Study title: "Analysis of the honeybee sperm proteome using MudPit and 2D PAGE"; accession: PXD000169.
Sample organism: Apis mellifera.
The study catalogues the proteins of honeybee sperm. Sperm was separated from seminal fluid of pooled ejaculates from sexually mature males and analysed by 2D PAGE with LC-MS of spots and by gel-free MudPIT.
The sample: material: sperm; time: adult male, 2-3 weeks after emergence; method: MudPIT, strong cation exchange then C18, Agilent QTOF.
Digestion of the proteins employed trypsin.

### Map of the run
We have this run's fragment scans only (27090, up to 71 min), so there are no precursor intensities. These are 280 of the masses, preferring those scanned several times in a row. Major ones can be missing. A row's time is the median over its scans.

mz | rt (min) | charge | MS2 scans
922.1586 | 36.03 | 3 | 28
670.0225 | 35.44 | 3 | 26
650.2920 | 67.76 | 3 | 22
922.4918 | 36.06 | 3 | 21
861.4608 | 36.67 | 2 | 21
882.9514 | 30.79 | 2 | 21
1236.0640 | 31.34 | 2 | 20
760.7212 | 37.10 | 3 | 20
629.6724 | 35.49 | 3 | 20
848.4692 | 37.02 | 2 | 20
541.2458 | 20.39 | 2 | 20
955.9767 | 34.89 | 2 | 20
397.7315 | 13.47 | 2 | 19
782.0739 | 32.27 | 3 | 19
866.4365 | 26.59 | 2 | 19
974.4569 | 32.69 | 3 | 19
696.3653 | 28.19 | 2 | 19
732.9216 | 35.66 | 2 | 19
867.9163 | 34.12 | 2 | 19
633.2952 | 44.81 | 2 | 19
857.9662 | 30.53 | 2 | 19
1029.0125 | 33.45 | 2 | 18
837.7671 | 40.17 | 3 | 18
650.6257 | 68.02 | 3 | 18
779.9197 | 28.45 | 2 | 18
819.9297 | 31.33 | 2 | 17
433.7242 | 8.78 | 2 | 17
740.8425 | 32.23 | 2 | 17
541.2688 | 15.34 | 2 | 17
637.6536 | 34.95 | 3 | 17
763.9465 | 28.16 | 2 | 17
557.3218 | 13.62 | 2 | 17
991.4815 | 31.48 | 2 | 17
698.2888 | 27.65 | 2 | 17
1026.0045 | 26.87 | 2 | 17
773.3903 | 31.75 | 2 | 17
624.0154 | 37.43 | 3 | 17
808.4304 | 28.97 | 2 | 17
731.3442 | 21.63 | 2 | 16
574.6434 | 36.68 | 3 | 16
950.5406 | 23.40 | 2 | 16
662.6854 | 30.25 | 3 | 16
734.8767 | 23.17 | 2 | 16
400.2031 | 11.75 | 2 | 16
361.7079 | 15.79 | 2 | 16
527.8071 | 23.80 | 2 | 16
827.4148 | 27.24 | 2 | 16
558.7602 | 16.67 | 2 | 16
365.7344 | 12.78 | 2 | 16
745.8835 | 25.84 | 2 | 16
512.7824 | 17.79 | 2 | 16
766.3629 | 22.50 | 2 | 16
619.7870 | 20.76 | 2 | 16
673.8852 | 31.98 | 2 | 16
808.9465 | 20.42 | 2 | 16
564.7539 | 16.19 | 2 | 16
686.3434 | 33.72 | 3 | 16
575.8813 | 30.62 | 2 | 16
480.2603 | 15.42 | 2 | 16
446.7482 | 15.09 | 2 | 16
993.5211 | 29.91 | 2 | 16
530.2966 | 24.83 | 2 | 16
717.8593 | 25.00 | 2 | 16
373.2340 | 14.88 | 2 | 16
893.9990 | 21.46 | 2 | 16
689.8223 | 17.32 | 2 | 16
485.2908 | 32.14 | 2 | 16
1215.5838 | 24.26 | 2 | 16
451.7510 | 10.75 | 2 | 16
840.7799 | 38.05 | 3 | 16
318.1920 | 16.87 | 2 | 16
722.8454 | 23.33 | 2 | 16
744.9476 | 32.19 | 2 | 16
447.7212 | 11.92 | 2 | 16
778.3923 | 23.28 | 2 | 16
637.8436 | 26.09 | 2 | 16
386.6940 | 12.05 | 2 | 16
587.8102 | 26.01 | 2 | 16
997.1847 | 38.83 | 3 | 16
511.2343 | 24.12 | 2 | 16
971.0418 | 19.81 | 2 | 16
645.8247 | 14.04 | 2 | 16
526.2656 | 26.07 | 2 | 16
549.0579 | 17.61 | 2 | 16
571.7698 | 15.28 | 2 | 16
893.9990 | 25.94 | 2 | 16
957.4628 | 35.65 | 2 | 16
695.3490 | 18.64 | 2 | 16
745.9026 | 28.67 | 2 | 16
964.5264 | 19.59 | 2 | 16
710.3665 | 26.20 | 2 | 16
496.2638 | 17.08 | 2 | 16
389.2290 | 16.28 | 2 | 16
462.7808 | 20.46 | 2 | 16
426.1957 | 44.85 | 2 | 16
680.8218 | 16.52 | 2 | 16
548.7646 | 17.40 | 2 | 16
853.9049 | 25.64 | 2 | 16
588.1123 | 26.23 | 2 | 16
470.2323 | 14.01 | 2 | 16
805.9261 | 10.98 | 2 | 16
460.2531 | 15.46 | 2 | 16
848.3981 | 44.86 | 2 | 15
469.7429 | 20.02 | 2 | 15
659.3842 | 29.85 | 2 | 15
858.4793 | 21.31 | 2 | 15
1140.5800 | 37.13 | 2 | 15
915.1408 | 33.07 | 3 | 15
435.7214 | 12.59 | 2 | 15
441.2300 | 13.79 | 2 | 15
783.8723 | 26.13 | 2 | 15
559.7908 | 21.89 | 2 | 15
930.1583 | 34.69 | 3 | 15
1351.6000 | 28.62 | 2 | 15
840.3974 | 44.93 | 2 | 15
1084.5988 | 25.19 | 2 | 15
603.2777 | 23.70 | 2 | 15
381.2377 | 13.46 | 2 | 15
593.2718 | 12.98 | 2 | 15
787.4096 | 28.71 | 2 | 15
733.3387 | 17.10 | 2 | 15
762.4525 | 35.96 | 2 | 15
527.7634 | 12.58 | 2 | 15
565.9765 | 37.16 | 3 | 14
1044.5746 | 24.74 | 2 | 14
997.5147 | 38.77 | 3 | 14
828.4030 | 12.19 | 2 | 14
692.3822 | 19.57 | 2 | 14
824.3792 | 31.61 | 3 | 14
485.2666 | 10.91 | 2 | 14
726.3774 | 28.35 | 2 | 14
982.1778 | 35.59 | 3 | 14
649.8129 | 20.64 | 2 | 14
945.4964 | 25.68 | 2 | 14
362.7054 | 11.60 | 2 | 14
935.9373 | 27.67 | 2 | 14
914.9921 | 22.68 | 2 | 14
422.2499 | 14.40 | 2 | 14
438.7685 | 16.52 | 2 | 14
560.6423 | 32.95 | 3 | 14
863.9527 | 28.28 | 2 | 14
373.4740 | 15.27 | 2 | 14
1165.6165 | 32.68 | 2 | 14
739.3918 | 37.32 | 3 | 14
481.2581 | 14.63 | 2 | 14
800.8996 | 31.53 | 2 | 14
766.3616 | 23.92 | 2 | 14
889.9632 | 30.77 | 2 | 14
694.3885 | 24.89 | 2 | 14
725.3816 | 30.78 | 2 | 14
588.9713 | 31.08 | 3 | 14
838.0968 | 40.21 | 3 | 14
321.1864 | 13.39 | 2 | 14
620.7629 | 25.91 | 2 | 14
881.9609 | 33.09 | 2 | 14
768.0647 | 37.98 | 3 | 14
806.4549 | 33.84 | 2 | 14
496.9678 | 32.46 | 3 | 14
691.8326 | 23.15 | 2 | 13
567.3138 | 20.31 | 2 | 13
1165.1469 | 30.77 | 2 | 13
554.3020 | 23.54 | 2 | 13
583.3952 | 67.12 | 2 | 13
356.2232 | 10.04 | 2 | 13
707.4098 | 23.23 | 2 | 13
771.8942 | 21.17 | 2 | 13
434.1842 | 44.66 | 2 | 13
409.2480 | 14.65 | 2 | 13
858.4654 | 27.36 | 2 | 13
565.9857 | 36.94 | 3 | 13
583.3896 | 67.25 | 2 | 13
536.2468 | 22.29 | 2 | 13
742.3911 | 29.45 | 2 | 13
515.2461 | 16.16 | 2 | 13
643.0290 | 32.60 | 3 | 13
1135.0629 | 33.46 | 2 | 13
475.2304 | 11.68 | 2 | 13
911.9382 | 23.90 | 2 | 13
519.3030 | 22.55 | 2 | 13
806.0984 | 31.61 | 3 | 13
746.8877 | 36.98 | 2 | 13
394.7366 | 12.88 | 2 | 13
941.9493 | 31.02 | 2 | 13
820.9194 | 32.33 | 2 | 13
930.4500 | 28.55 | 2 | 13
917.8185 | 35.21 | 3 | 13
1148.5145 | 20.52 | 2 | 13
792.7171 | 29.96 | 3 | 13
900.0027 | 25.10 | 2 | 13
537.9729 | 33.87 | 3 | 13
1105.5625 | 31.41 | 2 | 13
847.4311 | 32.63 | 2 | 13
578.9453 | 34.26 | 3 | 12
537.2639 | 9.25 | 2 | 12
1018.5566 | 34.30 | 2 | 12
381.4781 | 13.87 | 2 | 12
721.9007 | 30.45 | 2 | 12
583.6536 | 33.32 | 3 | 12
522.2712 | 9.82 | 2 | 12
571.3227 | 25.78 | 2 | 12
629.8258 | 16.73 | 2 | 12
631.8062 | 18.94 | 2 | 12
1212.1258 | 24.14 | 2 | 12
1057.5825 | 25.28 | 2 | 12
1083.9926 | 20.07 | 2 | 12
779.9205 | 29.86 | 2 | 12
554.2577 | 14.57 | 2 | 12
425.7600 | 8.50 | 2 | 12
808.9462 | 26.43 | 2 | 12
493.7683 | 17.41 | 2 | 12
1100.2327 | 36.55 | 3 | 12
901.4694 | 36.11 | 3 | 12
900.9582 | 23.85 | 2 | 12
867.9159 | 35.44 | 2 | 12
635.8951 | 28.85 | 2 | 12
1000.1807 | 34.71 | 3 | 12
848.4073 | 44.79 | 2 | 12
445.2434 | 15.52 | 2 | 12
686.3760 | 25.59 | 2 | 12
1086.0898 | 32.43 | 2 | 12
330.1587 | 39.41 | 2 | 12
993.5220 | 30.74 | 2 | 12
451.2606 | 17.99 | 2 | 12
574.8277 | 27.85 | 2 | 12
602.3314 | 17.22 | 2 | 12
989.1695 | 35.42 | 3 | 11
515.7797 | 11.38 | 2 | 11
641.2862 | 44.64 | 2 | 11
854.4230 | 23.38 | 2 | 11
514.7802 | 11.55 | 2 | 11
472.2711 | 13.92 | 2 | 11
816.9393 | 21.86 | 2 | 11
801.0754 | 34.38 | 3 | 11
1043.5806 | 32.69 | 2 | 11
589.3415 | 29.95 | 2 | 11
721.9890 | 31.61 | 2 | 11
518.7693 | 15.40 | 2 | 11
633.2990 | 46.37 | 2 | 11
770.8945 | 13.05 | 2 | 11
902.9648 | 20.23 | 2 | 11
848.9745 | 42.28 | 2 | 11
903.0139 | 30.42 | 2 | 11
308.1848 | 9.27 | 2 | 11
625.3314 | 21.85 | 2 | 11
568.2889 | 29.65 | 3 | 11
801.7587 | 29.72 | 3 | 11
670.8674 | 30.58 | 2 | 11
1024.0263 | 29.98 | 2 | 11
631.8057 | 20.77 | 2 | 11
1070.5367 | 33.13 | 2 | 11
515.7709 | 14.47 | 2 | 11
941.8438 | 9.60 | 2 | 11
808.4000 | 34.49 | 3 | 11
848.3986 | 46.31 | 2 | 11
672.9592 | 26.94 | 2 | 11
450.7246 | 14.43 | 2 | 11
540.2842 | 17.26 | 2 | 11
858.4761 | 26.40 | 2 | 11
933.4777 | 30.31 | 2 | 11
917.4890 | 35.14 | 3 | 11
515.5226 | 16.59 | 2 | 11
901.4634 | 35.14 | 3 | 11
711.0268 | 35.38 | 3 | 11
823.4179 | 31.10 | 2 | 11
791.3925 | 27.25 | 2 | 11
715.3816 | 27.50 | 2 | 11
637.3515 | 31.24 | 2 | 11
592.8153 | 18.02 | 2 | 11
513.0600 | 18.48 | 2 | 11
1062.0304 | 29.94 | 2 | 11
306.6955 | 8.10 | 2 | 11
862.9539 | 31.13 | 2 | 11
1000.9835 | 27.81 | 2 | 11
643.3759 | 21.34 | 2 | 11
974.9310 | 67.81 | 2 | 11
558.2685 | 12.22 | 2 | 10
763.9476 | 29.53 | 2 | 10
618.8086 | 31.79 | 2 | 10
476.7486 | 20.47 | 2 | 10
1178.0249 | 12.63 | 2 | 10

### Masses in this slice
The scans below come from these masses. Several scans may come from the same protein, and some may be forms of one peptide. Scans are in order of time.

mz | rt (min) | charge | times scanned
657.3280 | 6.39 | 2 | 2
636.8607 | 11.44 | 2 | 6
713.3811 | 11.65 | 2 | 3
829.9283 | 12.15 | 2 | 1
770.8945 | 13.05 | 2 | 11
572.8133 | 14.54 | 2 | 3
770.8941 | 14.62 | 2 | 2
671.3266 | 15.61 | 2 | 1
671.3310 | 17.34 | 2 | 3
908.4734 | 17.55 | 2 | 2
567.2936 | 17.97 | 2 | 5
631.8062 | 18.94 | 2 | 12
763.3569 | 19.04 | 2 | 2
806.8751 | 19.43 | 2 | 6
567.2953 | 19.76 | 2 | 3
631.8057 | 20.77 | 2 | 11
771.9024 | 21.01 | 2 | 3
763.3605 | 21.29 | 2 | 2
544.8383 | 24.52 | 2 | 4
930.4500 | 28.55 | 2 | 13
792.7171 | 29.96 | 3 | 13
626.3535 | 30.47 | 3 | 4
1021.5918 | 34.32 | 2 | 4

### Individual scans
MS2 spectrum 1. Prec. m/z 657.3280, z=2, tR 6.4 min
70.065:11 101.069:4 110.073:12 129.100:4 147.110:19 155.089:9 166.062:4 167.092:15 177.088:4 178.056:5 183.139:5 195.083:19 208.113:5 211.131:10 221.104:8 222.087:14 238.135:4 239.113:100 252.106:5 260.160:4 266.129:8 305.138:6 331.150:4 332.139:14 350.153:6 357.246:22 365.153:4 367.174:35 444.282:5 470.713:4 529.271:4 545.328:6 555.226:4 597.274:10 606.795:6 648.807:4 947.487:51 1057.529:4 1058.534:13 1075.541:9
Annotation:
mz,ion
147.110,y1
357.246,y3
444.282,y4
545.328,y5
947.487,y9
1075.541,y10
606.795,y11 2+
239.113,b2
367.174,b3
129.100,y1-H2O
1057.529,y10-H2O
1058.534,y10-NH3
529.271,y10-H2O 2+
221.104,b2-H2O
648.807,precursor-NH3 2+
70.065,immonium P
101.069,immonium Q
110.073,immonium H
Top hit: THQPSSMTSPIK (prob. 0.99)
From: LOW QUALITY PROTEIN: chromatin modification-related protein eaf-1 (LOC102655712, A0A7M7MPQ5)

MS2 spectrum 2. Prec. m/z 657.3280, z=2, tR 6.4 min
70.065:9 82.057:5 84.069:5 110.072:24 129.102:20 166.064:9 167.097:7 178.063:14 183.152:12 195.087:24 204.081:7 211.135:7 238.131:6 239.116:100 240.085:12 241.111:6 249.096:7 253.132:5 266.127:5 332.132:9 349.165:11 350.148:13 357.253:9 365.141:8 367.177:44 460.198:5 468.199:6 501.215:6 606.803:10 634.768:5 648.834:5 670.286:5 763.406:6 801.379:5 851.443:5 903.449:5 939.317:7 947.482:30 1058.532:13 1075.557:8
Same precursor as scan 1 and at about the same time. The peaks in common include that scan's b2, b3, y3, y9, y10 and y11 2+.
Annotation:
mz,ion
357.253,y3
763.406,y7
947.482,y9
1075.557,y10
606.803,y11 2+
239.116,b2
367.177,b3
129.102,y1-H2O
1058.532,y10-NH3
349.165,b3-H2O
350.148,b3-NH3
648.834,precursor-NH3 2+
238.131,int. HQ-CO
266.127,int. HQ
70.065,immonium P
110.072,immonium H
Top hit: THQPSSMTSPIK (prob. 0.90)
From: LOW QUALITY PROTEIN: chromatin modification-related protein eaf-1 (LOC102655712, A0A7M7MPQ5)

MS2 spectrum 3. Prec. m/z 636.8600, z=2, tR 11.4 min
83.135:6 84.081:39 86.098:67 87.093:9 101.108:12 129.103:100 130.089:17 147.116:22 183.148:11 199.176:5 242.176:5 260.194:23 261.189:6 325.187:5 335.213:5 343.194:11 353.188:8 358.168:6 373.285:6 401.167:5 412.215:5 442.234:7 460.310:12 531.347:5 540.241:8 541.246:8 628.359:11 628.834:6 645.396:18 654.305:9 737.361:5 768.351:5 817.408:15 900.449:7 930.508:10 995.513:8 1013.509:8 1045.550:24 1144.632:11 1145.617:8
Annotation:
mz,ion
147.116,y1
260.194,y2
373.285,y3
460.310,y4
531.347,y5
645.396,y6
930.508,y9
1045.550,y10
1144.632,y11
343.194,b3
900.449,b9
1013.509,b10
129.103,y1-H2O
130.089,y1-NH3
325.187,b3-H2O
995.513,b10-H2O
101.108,a1
628.359,precursor-NH3 2+
401.167,int. DLGD
84.081,immonium K-NH3
86.098,immonium L/I
1145.617,y11 13C
Top hit: KVDLGDNASIIK (prob. 0.99)
From: LOW QUALITY PROTEIN: chromatin modification-related protein eaf-1 (LOC102655712, A0A7M7MPQ5)

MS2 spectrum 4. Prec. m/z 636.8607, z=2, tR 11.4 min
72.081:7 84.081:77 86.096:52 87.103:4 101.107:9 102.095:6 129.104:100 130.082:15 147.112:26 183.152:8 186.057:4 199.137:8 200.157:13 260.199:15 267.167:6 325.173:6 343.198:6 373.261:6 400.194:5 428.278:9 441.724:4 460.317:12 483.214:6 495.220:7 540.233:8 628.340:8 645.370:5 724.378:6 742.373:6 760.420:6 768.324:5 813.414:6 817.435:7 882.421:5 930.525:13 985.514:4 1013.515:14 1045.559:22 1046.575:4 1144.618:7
The same precursor as scan 3 and at about the same time. Recurring here: that scan's b3, b10, y1, y2, y4, y9, y10 and y11.
Annotation:
mz,ion
147.112,y1
260.199,y2
460.317,y4
760.420,y7
817.435,y8
930.525,y9
1045.559,y10
1144.618,y11
343.198,b3
628.340,b6
742.373,b7
813.414,b8
1013.515,b10
129.104,y1-H2O
130.082,y1-NH3
724.378,b7-H2O
882.421,b9-H2O
441.724,b9-H2O 2+
101.107,a1
72.081,immonium V
84.081,immonium K-NH3
86.096,immonium L/I
1046.575,y10 13C
Top hit: KVDLGDNASIIK (prob. 0.99)
From: LOW QUALITY PROTEIN: chromatin modification-related protein eaf-1 (LOC102655712, A0A7M7MPQ5)

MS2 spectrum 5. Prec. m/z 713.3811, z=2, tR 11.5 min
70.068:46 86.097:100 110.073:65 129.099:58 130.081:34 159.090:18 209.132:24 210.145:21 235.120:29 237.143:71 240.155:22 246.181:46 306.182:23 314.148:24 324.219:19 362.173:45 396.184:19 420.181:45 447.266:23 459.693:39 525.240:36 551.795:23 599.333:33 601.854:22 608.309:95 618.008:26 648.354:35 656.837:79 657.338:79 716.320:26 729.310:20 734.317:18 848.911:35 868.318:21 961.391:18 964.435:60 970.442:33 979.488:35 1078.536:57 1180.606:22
Annotation:
mz,ion
246.181,y2
979.488,y9
1078.536,y10
608.309,y11 2+
656.837,y12 2+
447.266,b4
1180.606,b11
129.099,y1-H2O
130.081,y1-NH3
525.240,b10-H2O 2+
86.097,immonium L/I
110.073,immonium H
657.338,y12 2+ 13C
Top hit: IPHVDTSDTTLVK (prob. 0.90)
From: LOW QUALITY PROTEIN: chromatin modification-related protein eaf-1 (LOC102655712, A0A7M7MPQ5)

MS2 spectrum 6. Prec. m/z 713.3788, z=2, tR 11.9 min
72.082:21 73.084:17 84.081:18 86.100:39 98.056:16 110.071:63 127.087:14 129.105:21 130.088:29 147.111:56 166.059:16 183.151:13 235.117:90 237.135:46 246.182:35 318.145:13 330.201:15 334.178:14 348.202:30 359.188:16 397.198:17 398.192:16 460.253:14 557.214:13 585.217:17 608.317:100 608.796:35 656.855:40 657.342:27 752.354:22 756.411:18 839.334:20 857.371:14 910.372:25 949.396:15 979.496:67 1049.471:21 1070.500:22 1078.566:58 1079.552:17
The same precursor as scan 5 and at about the same time. Shared peaks include scan 5's y2, y9 and y11 2+.
Annotation:
mz,ion
147.111,y1
246.182,y2
979.496,y9
1078.566,y10
608.317,y11 2+
348.202,b3
129.105,y1-H2O
130.088,y1-NH3
183.151,a2
235.117,int. PH
237.135,int. HV
72.082,immonium V
84.081,immonium K-NH3
110.071,immonium H
1079.552,y10 13C
Top hit: IPHVDTSDTTLVK (prob. 0.99)
From: LOW QUALITY PROTEIN: chromatin modification-related protein eaf-1 (LOC102655712, A0A7M7MPQ5)

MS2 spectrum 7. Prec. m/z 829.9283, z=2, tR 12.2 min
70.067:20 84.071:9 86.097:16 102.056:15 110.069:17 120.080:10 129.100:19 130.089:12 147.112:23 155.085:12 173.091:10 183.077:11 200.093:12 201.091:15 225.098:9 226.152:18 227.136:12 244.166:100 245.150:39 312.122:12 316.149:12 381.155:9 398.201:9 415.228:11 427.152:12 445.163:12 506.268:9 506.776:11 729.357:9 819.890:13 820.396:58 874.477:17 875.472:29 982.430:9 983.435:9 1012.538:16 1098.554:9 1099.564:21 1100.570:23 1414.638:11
Annotation: no ion series assigned
Top hit: unidentified

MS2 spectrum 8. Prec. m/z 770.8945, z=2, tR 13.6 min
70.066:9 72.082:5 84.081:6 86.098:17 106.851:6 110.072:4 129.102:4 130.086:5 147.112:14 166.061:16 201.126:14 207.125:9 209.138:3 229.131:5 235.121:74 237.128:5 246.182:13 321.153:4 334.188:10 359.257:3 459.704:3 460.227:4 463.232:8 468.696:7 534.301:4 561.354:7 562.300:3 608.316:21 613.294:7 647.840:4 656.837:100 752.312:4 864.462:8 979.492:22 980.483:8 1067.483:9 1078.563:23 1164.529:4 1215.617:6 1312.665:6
Compared with scan 5, this peptide measures about 115.03 Da heavier. The peaks in common include that scan's y2, y9, y11 2+ and y12 2+. Moved by the same mass: scan 5's b4 to 562.300 (b5 here).
Annotation:
mz,ion
147.112,y1
246.182,y2
359.257,y3
561.354,y5
864.462,y8
979.492,y9
1078.563,y10
1215.617,y11
608.316,y11 2+
1312.665,y12
656.837,y12 2+
463.232,b4
562.300,b5
129.102,y1-H2O
130.086,y1-NH3
647.840,y12-H2O 2+
1164.529,b11-H2O
201.126,a2
534.301,a5
207.125,int. PH-CO
235.121,int. PH
334.188,int. PHV
70.066,immonium P
72.082,immonium V
84.081,immonium K-NH3
86.098,immonium L/I
110.072,immonium H
980.483,y9 13C
Top hit: DIPHVDTSDTTLVK (prob. 0.99)
From: LOW QUALITY PROTEIN: chromatin modification-related protein eaf-1 (LOC102655712, A0A7M7MPQ5)

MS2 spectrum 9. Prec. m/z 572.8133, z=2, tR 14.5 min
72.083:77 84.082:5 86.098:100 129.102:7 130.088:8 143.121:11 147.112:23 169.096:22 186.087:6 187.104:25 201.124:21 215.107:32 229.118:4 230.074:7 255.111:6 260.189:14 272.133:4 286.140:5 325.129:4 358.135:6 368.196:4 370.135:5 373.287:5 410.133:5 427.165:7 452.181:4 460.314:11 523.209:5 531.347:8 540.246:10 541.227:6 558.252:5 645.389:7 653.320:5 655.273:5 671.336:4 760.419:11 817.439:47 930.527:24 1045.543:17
Against scan 3, this peptide measures about 128.09 Da lighter. The peaks in common include scan 3's y1, y2, y3, y4, y5, y6, y9 and y10. Shifted by that mass: that scan's b3 to 215.107 (b2 here).
Annotation:
mz,ion
147.112,y1
260.189,y2
373.287,y3
460.314,y4
531.347,y5
645.389,y6
760.419,y7
817.439,y8
930.527,y9
1045.543,y10
215.107,b2
129.102,y1-H2O
130.088,y1-NH3
187.104,a2
186.087,int. NA
201.124,int. SI
229.118,int. DL
230.074,int. DN
286.140,int. DLG
358.135,int. GDNA
72.083,immonium V
84.082,immonium K-NH3
86.098,immonium L/I
Top hit: VDLGDNASIIK (prob. 0.99)
From: LOW QUALITY PROTEIN: chromatin modification-related protein eaf-1 (LOC102655712, A0A7M7MPQ5)

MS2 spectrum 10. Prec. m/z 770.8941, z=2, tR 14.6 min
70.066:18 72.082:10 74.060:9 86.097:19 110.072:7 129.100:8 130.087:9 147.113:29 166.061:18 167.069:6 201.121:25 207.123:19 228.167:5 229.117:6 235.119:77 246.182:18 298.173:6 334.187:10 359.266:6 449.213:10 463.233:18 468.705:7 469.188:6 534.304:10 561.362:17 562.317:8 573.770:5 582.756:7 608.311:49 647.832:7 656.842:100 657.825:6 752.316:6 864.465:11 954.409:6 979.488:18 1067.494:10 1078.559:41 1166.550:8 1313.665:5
The same precursor as scan 8. Shared peaks include scan 8's y2, y3, y5, y8, y9, y10, y11 2+ and y12 2+.
Annotation:
mz,ion
147.113,y1
246.182,y2
359.266,y3
561.362,y5
864.465,y8
979.488,y9
1078.559,y10
608.311,y11 2+
656.842,y12 2+
229.117,b2
463.233,b4
129.100,y1-H2O
130.087,y1-NH3
228.167,y2-H2O
647.832,y12-H2O 2+
582.756,b11-H2O 2+
201.121,a2
298.173,a3
207.123,int. PH-CO
235.119,int. PH
334.187,int. PHV
449.213,int. PHVD
70.066,immonium P
72.082,immonium V
74.060,immonium T
86.097,immonium L/I
110.072,immonium H
Top hit: DIPHVDTSDTTLVK (prob. 0.99)
From: LOW QUALITY PROTEIN: chromatin modification-related protein eaf-1 (LOC102655712, A0A7M7MPQ5)

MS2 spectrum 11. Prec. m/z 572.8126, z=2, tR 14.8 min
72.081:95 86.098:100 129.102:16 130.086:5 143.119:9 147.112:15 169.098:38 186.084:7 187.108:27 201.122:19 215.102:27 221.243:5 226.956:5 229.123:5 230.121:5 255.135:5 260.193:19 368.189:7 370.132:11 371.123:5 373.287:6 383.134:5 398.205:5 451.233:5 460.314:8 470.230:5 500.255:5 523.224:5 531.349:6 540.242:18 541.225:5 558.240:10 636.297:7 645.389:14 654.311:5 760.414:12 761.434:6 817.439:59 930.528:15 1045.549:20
Same precursor as scan 9 and at about the same time. Shared peaks include that scan's y3, y4, y5, y6, y7, y8, y9 and y10.
Annotation:
mz,ion
147.112,y1
260.193,y2
373.287,y3
460.314,y4
531.349,y5
645.389,y6
760.414,y7
817.439,y8
930.528,y9
1045.549,y10
215.102,b2
129.102,y1-H2O
130.086,y1-NH3
187.108,a2
186.084,int. NA
201.122,int. SI
72.081,immonium V
86.098,immonium L/I
Top hit: VDLGDNASIIK (prob. 0.99)
From: LOW QUALITY PROTEIN: chromatin modification-related protein eaf-1 (LOC102655712, A0A7M7MPQ5)

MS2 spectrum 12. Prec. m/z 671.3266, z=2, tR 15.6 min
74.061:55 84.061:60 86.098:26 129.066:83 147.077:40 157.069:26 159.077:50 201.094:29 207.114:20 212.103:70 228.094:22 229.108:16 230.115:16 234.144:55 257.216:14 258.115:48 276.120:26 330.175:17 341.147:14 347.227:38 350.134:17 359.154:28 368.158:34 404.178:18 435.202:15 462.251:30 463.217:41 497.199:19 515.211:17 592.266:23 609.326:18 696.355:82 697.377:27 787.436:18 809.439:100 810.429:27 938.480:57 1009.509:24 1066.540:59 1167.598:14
Annotation:
mz,ion
234.144,y2
347.227,y3
462.251,y4
609.326,y5
696.355,y6
809.439,y7
938.480,y8
1009.509,y9
1066.540,y10
1167.598,y11
276.120,b3
404.178,b5
515.211,b6-H2O
147.077,a2
129.066,int. GA
159.077,int. TG
212.103,int. TGA-H2O
230.115,int. TGA
350.134,int. SFD
359.154,int. TGAE
463.217,int. ISFD
74.061,immonium T
86.098,immonium L/I
810.429,y7 13C
Top hit: SSTGAEISFDISK (prob. 0.99)
From: LOW QUALITY PROTEIN: chromatin modification-related protein eaf-1 (LOC102655712, A0A7M7MPQ5)

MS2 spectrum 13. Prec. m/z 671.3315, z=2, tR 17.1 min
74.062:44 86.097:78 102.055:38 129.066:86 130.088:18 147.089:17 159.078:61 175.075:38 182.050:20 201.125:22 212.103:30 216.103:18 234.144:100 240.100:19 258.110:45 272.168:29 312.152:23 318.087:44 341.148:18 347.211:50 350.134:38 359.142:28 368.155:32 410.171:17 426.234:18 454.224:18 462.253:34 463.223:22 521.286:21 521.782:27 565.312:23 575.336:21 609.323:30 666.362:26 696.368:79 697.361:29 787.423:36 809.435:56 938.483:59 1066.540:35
Same precursor as scan 12, but 2 min later. The peaks in common include scan 12's y2, y4, y5, y6, y7, y8 and y10.
Annotation:
mz,ion
234.144,y2
462.253,y4
609.323,y5
696.368,y6
809.435,y7
938.483,y8
1066.540,y10
175.075,b2
130.088,y1-NH3
258.110,b3-H2O
350.134,int. SFD
463.223,int. ISFD
74.062,immonium T
86.097,immonium L/I
102.055,immonium E
697.361,y6 13C
Top hit: SSTGAEISFDISK (prob. 0.99)
From: LOW QUALITY PROTEIN: chromatin modification-related protein eaf-1 (LOC102655712, A0A7M7MPQ5)

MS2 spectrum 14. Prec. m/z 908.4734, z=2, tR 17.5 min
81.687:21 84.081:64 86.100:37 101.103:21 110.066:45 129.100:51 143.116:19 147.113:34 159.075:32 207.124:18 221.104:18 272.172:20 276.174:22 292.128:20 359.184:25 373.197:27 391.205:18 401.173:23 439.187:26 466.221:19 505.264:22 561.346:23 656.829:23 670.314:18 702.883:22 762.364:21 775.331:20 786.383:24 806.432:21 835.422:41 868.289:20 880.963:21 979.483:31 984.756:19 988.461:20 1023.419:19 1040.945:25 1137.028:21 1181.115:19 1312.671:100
Relative to scan 8, this peptide measures about 275.16 Da heavier. The peaks in common include scan 8's y1, y5, y9, y12 and y12 2+.
Annotation:
mz,ion
147.113,y1
561.346,y5
979.483,y9
1312.671,y12
656.829,y12 2+
276.174,b2
391.205,b3
835.422,b15 2+
129.100,y1-H2O
762.364,y14-NH3 2+
373.197,b3-H2O
670.314,b12-NH3 2+
101.103,a1
84.081,immonium K-NH3
Top hit: KFDIPHVDTSDTTLVK (prob. 0.90)
From: LOW QUALITY PROTEIN: chromatin modification-related protein eaf-1 (LOC102655712, A0A7M7MPQ5)

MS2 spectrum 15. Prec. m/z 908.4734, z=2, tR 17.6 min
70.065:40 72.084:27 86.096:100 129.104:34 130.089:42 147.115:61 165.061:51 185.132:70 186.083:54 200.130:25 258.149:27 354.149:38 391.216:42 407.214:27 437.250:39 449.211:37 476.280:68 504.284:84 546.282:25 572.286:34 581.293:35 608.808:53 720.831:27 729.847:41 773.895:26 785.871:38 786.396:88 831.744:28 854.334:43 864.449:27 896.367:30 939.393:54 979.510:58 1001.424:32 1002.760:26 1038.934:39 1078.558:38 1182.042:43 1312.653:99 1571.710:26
Against scan 8, the neutral mass is about 275.16 Da heavier. Shared peaks include scan 8's y1, y8, y9, y10 and y12.
Annotation:
mz,ion
147.115,y1
864.449,y8
979.510,y9
1078.558,y10
1312.653,y12
504.284,b4
785.871,b14 2+
129.104,y1-H2O
130.089,y1-NH3
720.831,b13-NH3 2+
476.280,a4
449.211,int. PHVD
70.065,immonium P
72.084,immonium V
86.096,immonium L/I
Top hit: KFDIPHVDTSDTTLVK (prob. 0.90)
From: LOW QUALITY PROTEIN: chromatin modification-related protein eaf-1 (LOC102655712, A0A7M7MPQ5)

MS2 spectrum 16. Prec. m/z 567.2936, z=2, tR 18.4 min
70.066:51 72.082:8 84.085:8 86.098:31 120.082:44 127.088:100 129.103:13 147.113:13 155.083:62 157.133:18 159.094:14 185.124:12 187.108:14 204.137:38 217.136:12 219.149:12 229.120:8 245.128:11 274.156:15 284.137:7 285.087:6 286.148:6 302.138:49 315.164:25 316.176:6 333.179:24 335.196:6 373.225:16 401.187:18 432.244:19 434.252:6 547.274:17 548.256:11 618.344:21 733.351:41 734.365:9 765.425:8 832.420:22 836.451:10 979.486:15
Annotation:
mz,ion
147.113,y1
204.137,y2
187.108,b2
302.138,b3
129.103,y1-H2O
72.082,immonium V
86.098,immonium L/I
Top hit: SVDVASSGGGIGK (prob. 0.85)
From: receptor protein-tyrosine kinase (LOC410369, A0A7M7MSB6)

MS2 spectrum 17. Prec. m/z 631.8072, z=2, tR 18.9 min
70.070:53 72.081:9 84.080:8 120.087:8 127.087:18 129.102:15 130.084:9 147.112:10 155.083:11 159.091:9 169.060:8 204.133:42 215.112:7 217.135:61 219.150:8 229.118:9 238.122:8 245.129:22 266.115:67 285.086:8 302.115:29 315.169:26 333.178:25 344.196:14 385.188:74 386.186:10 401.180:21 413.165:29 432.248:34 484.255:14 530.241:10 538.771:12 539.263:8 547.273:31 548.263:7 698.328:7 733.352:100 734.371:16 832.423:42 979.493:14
Annotation:
mz,ion
147.112,y1
204.133,y2
832.423,y10
530.241,b5
129.102,y1-H2O
130.084,y1-NH3
413.165,b4-H2O
72.081,immonium V
84.080,immonium K-NH3
Top hit: ESVDVASSGGGIGK (prob. 0.90)
From: receptor protein-tyrosine kinase (LOC410369, A0A7M7MSB6)

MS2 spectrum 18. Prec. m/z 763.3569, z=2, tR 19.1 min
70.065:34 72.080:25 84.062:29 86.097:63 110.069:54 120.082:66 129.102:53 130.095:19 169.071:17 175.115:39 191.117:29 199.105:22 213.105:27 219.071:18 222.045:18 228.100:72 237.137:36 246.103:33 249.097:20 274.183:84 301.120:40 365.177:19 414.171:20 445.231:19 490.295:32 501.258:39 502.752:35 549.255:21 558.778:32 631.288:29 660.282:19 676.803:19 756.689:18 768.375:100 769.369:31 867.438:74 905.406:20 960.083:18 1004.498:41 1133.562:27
Annotation:
mz,ion
175.115,y1
274.183,y2
768.375,y6
867.438,y7
1004.498,y8
502.752,y8 2+
1133.562,y9
246.103,b3
905.406,b8
558.778,y9-NH3 2+
228.100,b3-H2O
237.137,int. HV
414.171,int. FEH
72.080,immonium V
110.069,immonium H
120.082,immonium F
769.369,y6 13C
Top hit: SSAFEHVFMSEVR (prob. 0.99)
From: LOW QUALITY PROTEIN: chromatin modification-related protein eaf-1 (LOC102655712, A0A7M7MPQ5)

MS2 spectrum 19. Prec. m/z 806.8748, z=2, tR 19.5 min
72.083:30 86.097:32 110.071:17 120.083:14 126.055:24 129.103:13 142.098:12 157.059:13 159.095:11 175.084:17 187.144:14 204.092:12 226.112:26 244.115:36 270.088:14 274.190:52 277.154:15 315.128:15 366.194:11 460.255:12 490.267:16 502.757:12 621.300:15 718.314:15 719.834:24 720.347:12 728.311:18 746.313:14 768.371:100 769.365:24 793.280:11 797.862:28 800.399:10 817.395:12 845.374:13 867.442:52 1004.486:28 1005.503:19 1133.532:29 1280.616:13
Relative to scan 18, the neutral mass is about 87.04 Da heavier. Recurring here: that scan's y2, y6, y7, y8 and y8 2+.
Annotation:
mz,ion
274.190,y2
490.267,y4
621.300,y5
768.371,y6
867.442,y7
1004.486,y8
502.757,y8 2+
1133.532,y9
1280.616,y10
746.313,b7
845.374,b8
719.834,b13 2+
157.059,b2-H2O
315.128,b4-H2O
728.311,b7-H2O
718.314,a7
817.395,a8
797.862,precursor-H2O 2+
72.083,immonium V
110.071,immonium H
120.083,immonium F
720.347,b13 2+ 13C
769.365,y6 13C
1005.503,y8 13C
Top hit: SSSAFEHVFMSEVR (prob. 0.99)
From: LOW QUALITY PROTEIN: chromatin modification-related protein eaf-1 (LOC102655712, A0A7M7MPQ5)

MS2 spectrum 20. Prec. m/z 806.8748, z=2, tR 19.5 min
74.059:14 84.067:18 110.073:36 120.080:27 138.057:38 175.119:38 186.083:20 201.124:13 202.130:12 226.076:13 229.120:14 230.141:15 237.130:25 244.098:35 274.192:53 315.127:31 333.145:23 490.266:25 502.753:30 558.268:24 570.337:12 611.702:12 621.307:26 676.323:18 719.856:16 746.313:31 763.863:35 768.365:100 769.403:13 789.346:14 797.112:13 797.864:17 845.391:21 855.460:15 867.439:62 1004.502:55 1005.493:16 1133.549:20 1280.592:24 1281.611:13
Same precursor as scan 19 and at about the same time. Recurring here: scan 19's y4, y5, y6, y7, y8, y8 2+, y9 and y10.
Annotation:
mz,ion
175.119,y1
274.192,y2
490.266,y4
621.307,y5
768.365,y6
867.439,y7
1004.502,y8
502.753,y8 2+
1133.549,y9
1280.592,y10
676.323,y11 2+
719.856,y12 2+
333.145,b4
746.313,b7
845.391,b8
558.268,y9-H2O 2+
244.098,b3-H2O
315.127,b4-H2O
797.864,precursor-H2O 2+
201.124,int. EV-CO
229.120,int. EV
110.073,immonium H
120.080,immonium F
1005.493,y8 13C
1281.611,y10 13C
Top hit: SSSAFEHVFMSEVR (prob. 0.99)
From: LOW QUALITY PROTEIN: chromatin modification-related protein eaf-1 (LOC102655712, A0A7M7MPQ5)

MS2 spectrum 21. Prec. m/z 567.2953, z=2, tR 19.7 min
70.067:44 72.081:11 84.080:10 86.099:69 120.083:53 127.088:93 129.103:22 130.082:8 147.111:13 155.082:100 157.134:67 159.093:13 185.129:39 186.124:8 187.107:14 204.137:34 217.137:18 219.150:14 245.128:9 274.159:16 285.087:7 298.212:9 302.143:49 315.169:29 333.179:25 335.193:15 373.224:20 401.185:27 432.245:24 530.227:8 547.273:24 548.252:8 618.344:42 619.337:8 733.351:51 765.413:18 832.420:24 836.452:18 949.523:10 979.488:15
The same precursor as scan 16. Shared peaks include scan 16's b2, b3, y1 and y2.
Annotation:
mz,ion
147.111,y1
204.137,y2
832.420,y10
187.107,b2
302.143,b3
129.103,y1-H2O
130.082,y1-NH3
186.124,y2-H2O
72.081,immonium V
84.080,immonium K-NH3
86.099,immonium L/I
Top hit: SVDVASSGGGIGK (prob. 0.85)
From: receptor protein-tyrosine kinase (LOC410369, A0A7M7MSB6)

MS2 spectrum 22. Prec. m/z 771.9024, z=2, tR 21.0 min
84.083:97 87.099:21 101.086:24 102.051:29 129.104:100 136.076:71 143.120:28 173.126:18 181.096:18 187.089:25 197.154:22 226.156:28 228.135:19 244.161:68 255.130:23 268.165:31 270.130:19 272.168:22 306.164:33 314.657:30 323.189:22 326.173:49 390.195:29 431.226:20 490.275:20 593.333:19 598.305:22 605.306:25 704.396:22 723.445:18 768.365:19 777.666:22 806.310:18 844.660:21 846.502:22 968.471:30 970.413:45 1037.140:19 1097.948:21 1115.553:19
Annotation:
mz,ion
390.195,y4
605.306,y6
768.365,y7
968.471,y9
1115.553,y10
129.104,y1-H2O
84.083,immonium K-NH3
136.076,immonium Y
Top hit: KLWFSLYSQEGGK (prob. 0.90)
From: LOW QUALITY PROTEIN: chromatin modification-related protein eaf-1 (LOC102655712, A0A7M7MPQ5)

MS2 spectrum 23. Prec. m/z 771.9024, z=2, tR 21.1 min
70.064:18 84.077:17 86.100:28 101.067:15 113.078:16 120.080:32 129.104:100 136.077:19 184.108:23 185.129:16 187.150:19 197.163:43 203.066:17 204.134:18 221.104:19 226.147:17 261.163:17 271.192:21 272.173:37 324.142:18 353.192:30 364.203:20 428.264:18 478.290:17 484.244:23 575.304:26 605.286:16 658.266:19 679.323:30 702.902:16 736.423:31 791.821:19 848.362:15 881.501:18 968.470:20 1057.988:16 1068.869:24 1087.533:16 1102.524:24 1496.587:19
Annotation:
mz,ion
204.134,y2
605.286,y6
968.470,y9
428.264,b3
129.104,y1-H2O
120.080,immonium F
136.077,immonium Y
Top hit: KLWFSLYSQEGGK (prob. 0.90)
From: LOW QUALITY PROTEIN: chromatin modification-related protein eaf-1 (LOC102655712, A0A7M7MPQ5)

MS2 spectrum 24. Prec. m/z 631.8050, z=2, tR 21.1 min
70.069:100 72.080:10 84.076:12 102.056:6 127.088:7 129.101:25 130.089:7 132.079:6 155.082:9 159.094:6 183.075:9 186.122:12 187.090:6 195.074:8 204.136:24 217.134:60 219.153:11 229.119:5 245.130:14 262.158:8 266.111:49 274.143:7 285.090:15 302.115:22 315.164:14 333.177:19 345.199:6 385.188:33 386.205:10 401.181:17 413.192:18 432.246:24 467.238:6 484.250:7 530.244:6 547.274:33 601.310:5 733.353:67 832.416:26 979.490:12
Annotation:
mz,ion
204.136,y2
530.244,b5
129.101,y1-H2O
130.089,y1-NH3
186.122,y2-H2O
102.056,a1
72.080,immonium V
Top hit: ESVDVASSGGGIGK (prob. 0.60)
From: receptor protein-tyrosine kinase (LOC410369, A0A7M7MSB6), if the peptide is right

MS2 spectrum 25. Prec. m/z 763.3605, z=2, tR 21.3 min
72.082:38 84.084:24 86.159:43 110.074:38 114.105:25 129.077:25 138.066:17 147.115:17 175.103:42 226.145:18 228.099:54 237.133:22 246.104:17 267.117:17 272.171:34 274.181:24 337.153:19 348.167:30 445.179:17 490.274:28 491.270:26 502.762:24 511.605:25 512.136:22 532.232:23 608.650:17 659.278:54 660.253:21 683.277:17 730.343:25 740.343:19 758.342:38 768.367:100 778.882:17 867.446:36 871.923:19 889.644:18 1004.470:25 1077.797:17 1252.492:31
Same precursor as scan 18, but 2 min later. Shared peaks include scan 18's b3, y2, y6, y7 and y8 2+.
Annotation:
mz,ion
274.181,y2
490.274,y4
768.367,y6
867.446,y7
1004.470,y8
502.762,y8 2+
246.104,b3
659.278,b6
758.342,b7
1252.492,b11
228.099,b3-H2O
740.343,b7-H2O
730.343,a7
237.133,int. HV
72.082,immonium V
110.074,immonium H
Top hit: SSAFEHVFMSEVR (prob. 0.99)
From: LOW QUALITY PROTEIN: chromatin modification-related protein eaf-1 (LOC102655712, A0A7M7MPQ5)

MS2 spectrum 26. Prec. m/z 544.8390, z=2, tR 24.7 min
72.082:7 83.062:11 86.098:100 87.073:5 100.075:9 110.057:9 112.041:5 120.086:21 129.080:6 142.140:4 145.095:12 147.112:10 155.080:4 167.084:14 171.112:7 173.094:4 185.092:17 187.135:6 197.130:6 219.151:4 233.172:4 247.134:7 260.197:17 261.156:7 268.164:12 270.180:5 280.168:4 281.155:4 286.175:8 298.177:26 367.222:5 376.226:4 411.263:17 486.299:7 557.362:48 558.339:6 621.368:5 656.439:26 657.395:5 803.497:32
Annotation:
mz,ion
147.112,y1
260.197,y2
557.362,y5
656.439,y6
803.497,y7
173.094,b2
286.175,b3
270.180,y5-H2O 2+
155.080,b2-H2O
268.164,b3-H2O
145.095,a2
167.084,int. PS-H2O
185.092,int. PS
197.130,int. VP
261.156,int. IF
280.168,int. PSI-H2O
298.177,int. PSI
411.263,int. PSIL
72.082,immonium V
86.098,immonium L/I
Top hit: ATIFVPSILK (prob. 0.99)
From: LOW QUALITY PROTEIN: chromatin modification-related protein eaf-1 (LOC102655712, A0A7M7MPQ5)

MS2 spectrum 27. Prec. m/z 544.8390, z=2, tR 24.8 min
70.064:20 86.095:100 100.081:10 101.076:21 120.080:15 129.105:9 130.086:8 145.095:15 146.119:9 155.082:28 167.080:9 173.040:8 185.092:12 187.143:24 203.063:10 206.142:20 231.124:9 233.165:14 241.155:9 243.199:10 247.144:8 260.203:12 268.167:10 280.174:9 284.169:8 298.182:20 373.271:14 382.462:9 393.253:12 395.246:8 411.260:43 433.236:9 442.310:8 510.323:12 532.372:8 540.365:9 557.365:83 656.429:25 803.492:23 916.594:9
Same precursor as scan 26 and at about the same time. The peaks in common include that scan's y2, y5, y6 and y7.
Annotation:
mz,ion
260.203,y2
373.271,y3
557.365,y5
656.429,y6
803.492,y7
916.594,y8
433.236,b4
130.086,y1-NH3
442.310,y4-H2O
393.253,y7-H2O 2+
155.082,b2-H2O
268.167,b3-H2O
145.095,a2
167.080,int. PS-H2O
185.092,int. PS
247.144,int. FV
411.260,int. PSIL
70.064,immonium P
86.095,immonium L/I
120.080,immonium F
Top hit: ATIFVPSILK (prob. 0.99)
From: LOW QUALITY PROTEIN: chromatin modification-related protein eaf-1 (LOC102655712, A0A7M7MPQ5)

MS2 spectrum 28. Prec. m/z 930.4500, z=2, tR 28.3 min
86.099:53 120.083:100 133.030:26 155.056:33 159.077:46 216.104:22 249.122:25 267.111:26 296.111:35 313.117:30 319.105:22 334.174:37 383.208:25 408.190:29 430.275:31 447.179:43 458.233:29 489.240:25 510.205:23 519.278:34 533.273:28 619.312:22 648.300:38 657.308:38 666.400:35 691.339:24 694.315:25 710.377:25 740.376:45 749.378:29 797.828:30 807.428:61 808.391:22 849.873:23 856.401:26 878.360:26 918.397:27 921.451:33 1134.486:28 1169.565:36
Annotation:
mz,ion
249.122,y2
691.339,y6
267.111,b2
510.205,b4
694.315,b6
807.428,b7
921.451,b8
1169.565,b10
749.378,b13 2+
447.179,y4-NH3
740.376,b13-H2O 2+
86.099,immonium L/I
120.083,immonium F
Top hit: HEENALINTFLNTNVM (prob. 0.99)
From: LOW QUALITY PROTEIN: chromatin modification-related protein eaf-1 (LOC102655712, A0A7M7MPQ5)

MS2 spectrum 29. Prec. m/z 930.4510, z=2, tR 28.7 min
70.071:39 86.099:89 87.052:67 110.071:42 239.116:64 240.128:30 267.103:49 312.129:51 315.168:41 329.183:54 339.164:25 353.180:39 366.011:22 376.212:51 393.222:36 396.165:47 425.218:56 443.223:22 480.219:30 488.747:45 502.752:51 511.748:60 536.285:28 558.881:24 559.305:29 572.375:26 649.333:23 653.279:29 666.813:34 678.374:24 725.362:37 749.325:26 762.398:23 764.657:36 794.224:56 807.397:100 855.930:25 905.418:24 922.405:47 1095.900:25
Annotation:
mz,ion
267.103,b2
396.165,b3
807.397,b7
511.748,b9 2+
855.930,b15 2+
922.405,y8-NH3
502.752,b9-H2O 2+
239.116,a2
315.168,int. TNV
329.183,int. INT
443.223,int. LNTN
86.099,immonium L/I
87.052,immonium N
110.071,immonium H
Top hit: HEENALINTFLNTNVM (prob. 0.65)
From: LOW QUALITY PROTEIN: chromatin modification-related protein eaf-1 (LOC102655712, A0A7M7MPQ5), if the peptide is right

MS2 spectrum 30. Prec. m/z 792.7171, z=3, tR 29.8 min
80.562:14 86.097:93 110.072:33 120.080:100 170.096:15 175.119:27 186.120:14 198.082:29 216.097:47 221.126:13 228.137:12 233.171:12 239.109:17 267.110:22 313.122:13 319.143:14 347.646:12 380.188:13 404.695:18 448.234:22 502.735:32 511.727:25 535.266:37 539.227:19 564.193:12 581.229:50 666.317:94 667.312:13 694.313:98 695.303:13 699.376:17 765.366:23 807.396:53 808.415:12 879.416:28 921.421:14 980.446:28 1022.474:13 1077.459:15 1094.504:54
Relative to scan 28, the neutral mass is about 516.24 Da heavier. Recurring here: scan 28's b2 and b6. Shifted by that mass: scan 28's y2 to 765.366 (y7 here).
Annotation:
mz,ion
175.119,y1
448.234,y4
535.266,y5
666.317,y6
765.366,y7
879.416,y8
980.446,y9
1094.504,y10
267.110,b2
581.229,b5
694.313,b6
807.396,b7
921.421,b8
1022.474,b9
1077.459,y10-NH3
539.227,y10-NH3 2+
564.193,b5-NH3
502.735,b9-H2O 2+
239.109,a2
216.097,int. NT
228.137,int. IN
86.097,immonium L/I
110.072,immonium H
120.080,immonium F
667.312,y6 13C
Top hit: HEENALINTFLNTNVMSAAMR (prob. 0.99)
From: LOW QUALITY PROTEIN: chromatin modification-related protein eaf-1 (LOC102655712, A0A7M7MPQ5)

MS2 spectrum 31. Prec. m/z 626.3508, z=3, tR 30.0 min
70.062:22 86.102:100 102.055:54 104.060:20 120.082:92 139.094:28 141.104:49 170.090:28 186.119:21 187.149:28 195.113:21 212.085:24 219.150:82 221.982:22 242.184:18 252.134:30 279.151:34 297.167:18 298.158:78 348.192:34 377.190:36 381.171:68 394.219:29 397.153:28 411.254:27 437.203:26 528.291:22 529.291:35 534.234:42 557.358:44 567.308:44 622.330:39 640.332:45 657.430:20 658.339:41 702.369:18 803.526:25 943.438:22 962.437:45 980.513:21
Annotation:
mz,ion
187.149,y3 2+
557.358,y5
803.526,y7
186.119,b2
279.151,b5 2+
658.339,b6
242.184,y2-H2O
297.167,b3-H2O
640.332,b6-H2O
943.438,b9-H2O
411.254,int. PSIL
102.055,immonium E
120.082,immonium F
Top hit: GKEEITMATIFVPSILK (prob. 0.90)
From: LOW QUALITY PROTEIN: chromatin modification-related protein eaf-1 (LOC102655712, A0A7M7MPQ5)

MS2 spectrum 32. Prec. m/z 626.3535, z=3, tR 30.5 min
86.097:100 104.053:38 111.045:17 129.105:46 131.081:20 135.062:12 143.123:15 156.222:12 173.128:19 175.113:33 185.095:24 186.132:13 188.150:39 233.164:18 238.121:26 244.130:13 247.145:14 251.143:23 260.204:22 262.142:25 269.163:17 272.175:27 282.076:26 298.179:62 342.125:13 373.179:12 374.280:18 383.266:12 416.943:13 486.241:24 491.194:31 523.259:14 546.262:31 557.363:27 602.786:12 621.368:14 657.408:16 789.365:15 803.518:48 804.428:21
Annotation:
mz,ion
260.204,y2
557.363,y5
803.518,y7
789.365,b7
129.105,y1-H2O
602.786,b11-NH3 2+
298.179,int. PSI
86.097,immonium L/I
104.053,immonium M
Top hit: GKEEITMATIFVPSILK (prob. 0.90)
From: LOW QUALITY PROTEIN: chromatin modification-related protein eaf-1 (LOC102655712, A0A7M7MPQ5)

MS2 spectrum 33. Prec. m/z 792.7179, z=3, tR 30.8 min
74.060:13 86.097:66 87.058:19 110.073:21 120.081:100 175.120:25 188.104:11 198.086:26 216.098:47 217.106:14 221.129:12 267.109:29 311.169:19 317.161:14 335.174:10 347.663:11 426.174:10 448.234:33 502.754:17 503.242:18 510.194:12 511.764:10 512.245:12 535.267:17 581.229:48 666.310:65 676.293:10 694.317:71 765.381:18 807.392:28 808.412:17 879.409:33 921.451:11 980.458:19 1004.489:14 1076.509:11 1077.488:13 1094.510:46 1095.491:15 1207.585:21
The same precursor as scan 30. The peaks in common include scan 30's y1, y4, y5, y6, y7, y8, y9 and y10.
Annotation:
mz,ion
175.120,y1
448.234,y4
535.267,y5
666.310,y6
765.381,y7
879.409,y8
980.458,y9
1094.510,y10
1207.585,y11
267.109,b2
510.194,b4
581.229,b5
694.317,b6
347.663,b6 2+
807.392,b7
921.451,b8
511.764,b9 2+
1076.509,y10-H2O
1077.488,y10-NH3
676.293,b6-H2O
1004.489,b9-H2O
502.754,b9-H2O 2+
503.242,b9-NH3 2+
188.104,int. NT-CO
198.086,int. NT-H2O
216.098,int. NT
74.060,immonium T
86.097,immonium L/I
87.058,immonium N
110.073,immonium H
120.081,immonium F
217.106,int. NT 13C
Top hit: HEENALINTFLNTNVMSAAMR (prob. 0.99)
From: LOW QUALITY PROTEIN: chromatin modification-related protein eaf-1 (LOC102655712, A0A7M7MPQ5)

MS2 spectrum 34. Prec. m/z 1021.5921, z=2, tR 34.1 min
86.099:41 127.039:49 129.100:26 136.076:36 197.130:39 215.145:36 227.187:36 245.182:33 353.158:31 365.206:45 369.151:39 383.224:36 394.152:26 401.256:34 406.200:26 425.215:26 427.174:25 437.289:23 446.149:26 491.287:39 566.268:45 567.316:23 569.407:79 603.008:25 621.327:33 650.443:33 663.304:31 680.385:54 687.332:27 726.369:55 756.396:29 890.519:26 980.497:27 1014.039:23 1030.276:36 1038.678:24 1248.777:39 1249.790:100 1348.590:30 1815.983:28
Annotation:
mz,ion
569.407,y5
1038.678,y9
1248.777,y11
1815.983,y16
129.100,y1-H2O
383.224,b4-H2O
86.099,immonium L/I
136.076,immonium Y
Top hit: LLSSTYEPLLENIPLVIK (prob. 0.60)
From: Armadillo repeat-containing protein gudu (LOC412162, A0A7M7MKY8), if the peptide is right

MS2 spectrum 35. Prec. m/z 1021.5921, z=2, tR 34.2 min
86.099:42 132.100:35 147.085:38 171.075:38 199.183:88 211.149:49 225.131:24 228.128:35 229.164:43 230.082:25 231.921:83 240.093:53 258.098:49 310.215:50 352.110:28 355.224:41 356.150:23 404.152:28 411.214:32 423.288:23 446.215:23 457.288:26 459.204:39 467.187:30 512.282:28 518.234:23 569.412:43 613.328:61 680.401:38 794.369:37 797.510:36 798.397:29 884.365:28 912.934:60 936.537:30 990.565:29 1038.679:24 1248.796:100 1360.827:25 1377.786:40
Annotation:
mz,ion
569.412,y5
1038.679,y9
1248.796,y11
1377.786,y12
794.369,b7
1360.827,y12-NH3
680.401,y12-H2O 2+
86.099,a1
199.183,a2
310.215,int. PLV
Top hit: LLSSTYEPLLENIPLVIK (prob. 0.60)
From: Armadillo repeat-containing protein gudu (LOC412162, A0A7M7MKY8), if the peptide is right

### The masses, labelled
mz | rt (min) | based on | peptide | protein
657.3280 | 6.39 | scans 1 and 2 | THQPSSMTSPIK | LOW QUALITY PROTEIN: chromatin modification-related protein eaf-1 (A0A7M7MPQ5)
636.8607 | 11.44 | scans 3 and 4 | KVDLGDNASIIK | LOW QUALITY PROTEIN: chromatin modification-related protein eaf-1 (A0A7M7MPQ5)
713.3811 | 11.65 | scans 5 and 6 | IPHVDTSDTTLVK | LOW QUALITY PROTEIN: chromatin modification-related protein eaf-1 (A0A7M7MPQ5)
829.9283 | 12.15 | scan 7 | no label | -
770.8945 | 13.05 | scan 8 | DIPHVDTSDTTLVK | LOW QUALITY PROTEIN: chromatin modification-related protein eaf-1 (A0A7M7MPQ5)
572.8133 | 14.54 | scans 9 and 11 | VDLGDNASIIK | LOW QUALITY PROTEIN: chromatin modification-related protein eaf-1 (A0A7M7MPQ5)
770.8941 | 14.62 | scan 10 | DIPHVDTSDTTLVK | LOW QUALITY PROTEIN: chromatin modification-related protein eaf-1 (A0A7M7MPQ5)
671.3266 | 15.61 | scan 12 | SSTGAEISFDISK | LOW QUALITY PROTEIN: chromatin modification-related protein eaf-1 (A0A7M7MPQ5)
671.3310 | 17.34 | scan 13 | SSTGAEISFDISK | LOW QUALITY PROTEIN: chromatin modification-related protein eaf-1 (A0A7M7MPQ5)
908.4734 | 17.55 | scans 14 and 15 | KFDIPHVDTSDTTLVK | LOW QUALITY PROTEIN: chromatin modification-related protein eaf-1 (A0A7M7MPQ5)
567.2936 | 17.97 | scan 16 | SVDVASSGGGIGK | receptor protein-tyrosine kinase (A0A7M7MSB6)
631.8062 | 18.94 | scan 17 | ESVDVASSGGGIGK | receptor protein-tyrosine kinase (A0A7M7MSB6)
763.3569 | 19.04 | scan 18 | SSAFEHVFMSEVR | LOW QUALITY PROTEIN: chromatin modification-related protein eaf-1 (A0A7M7MPQ5)
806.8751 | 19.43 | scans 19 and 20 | SSSAFEHVFMSEVR | LOW QUALITY PROTEIN: chromatin modification-related protein eaf-1 (A0A7M7MPQ5)
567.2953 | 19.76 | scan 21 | SVDVASSGGGIGK | receptor protein-tyrosine kinase (A0A7M7MSB6)
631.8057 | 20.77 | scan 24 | ESVDVASSGGGIGK (uncertain) | receptor protein-tyrosine kinase (A0A7M7MSB6), if the peptide is right
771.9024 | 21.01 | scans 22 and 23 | KLWFSLYSQEGGK | LOW QUALITY PROTEIN: chromatin modification-related protein eaf-1 (A0A7M7MPQ5)
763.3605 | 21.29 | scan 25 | SSAFEHVFMSEVR | LOW QUALITY PROTEIN: chromatin modification-related protein eaf-1 (A0A7M7MPQ5)
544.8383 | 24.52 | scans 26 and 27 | ATIFVPSILK | LOW QUALITY PROTEIN: chromatin modification-related protein eaf-1 (A0A7M7MPQ5)
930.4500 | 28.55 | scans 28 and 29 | HEENALINTFLNTNVM | LOW QUALITY PROTEIN: chromatin modification-related protein eaf-1 (A0A7M7MPQ5)
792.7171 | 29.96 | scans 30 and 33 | HEENALINTFLNTNVMSAAMR | LOW QUALITY PROTEIN: chromatin modification-related protein eaf-1 (A0A7M7MPQ5)
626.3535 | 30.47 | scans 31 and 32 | GKEEITMATIFVPSILK | LOW QUALITY PROTEIN: chromatin modification-related protein eaf-1 (A0A7M7MPQ5)
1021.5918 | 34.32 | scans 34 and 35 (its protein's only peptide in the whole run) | LLSSTYEPLLENIPLVIK (uncertain) | Armadillo repeat-containing protein gudu (A0A7M7MKY8), if the peptide is right (rests on one peptide)

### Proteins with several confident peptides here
- Scans 1, 2, 3, 4, 5, 6, 8, 9, 10, 11, 12, 13, 14, 15, 18, 19, 20, 22, 23, 25, 26, 27, 28, 30, 31, 32 and 33: 14 peptides of LOW QUALITY PROTEIN: chromatin modification-related protein eaf-1 (LOC102655712, A0A7M7MPQ5). These scans cover residues 35-51, 74-86, 924-951, 1070-1090, 1111-1123, 1125-1138 and 1172-1183 of its 1257 residues. Scan 29 may belong here too.
- Scans 16, 17 and 21: 2 peptides of receptor protein-tyrosine kinase (LOC410369, A0A7M7MSB6). These scans cover residues 991-1004 of its 1776 residues. Scan 24 may belong here too.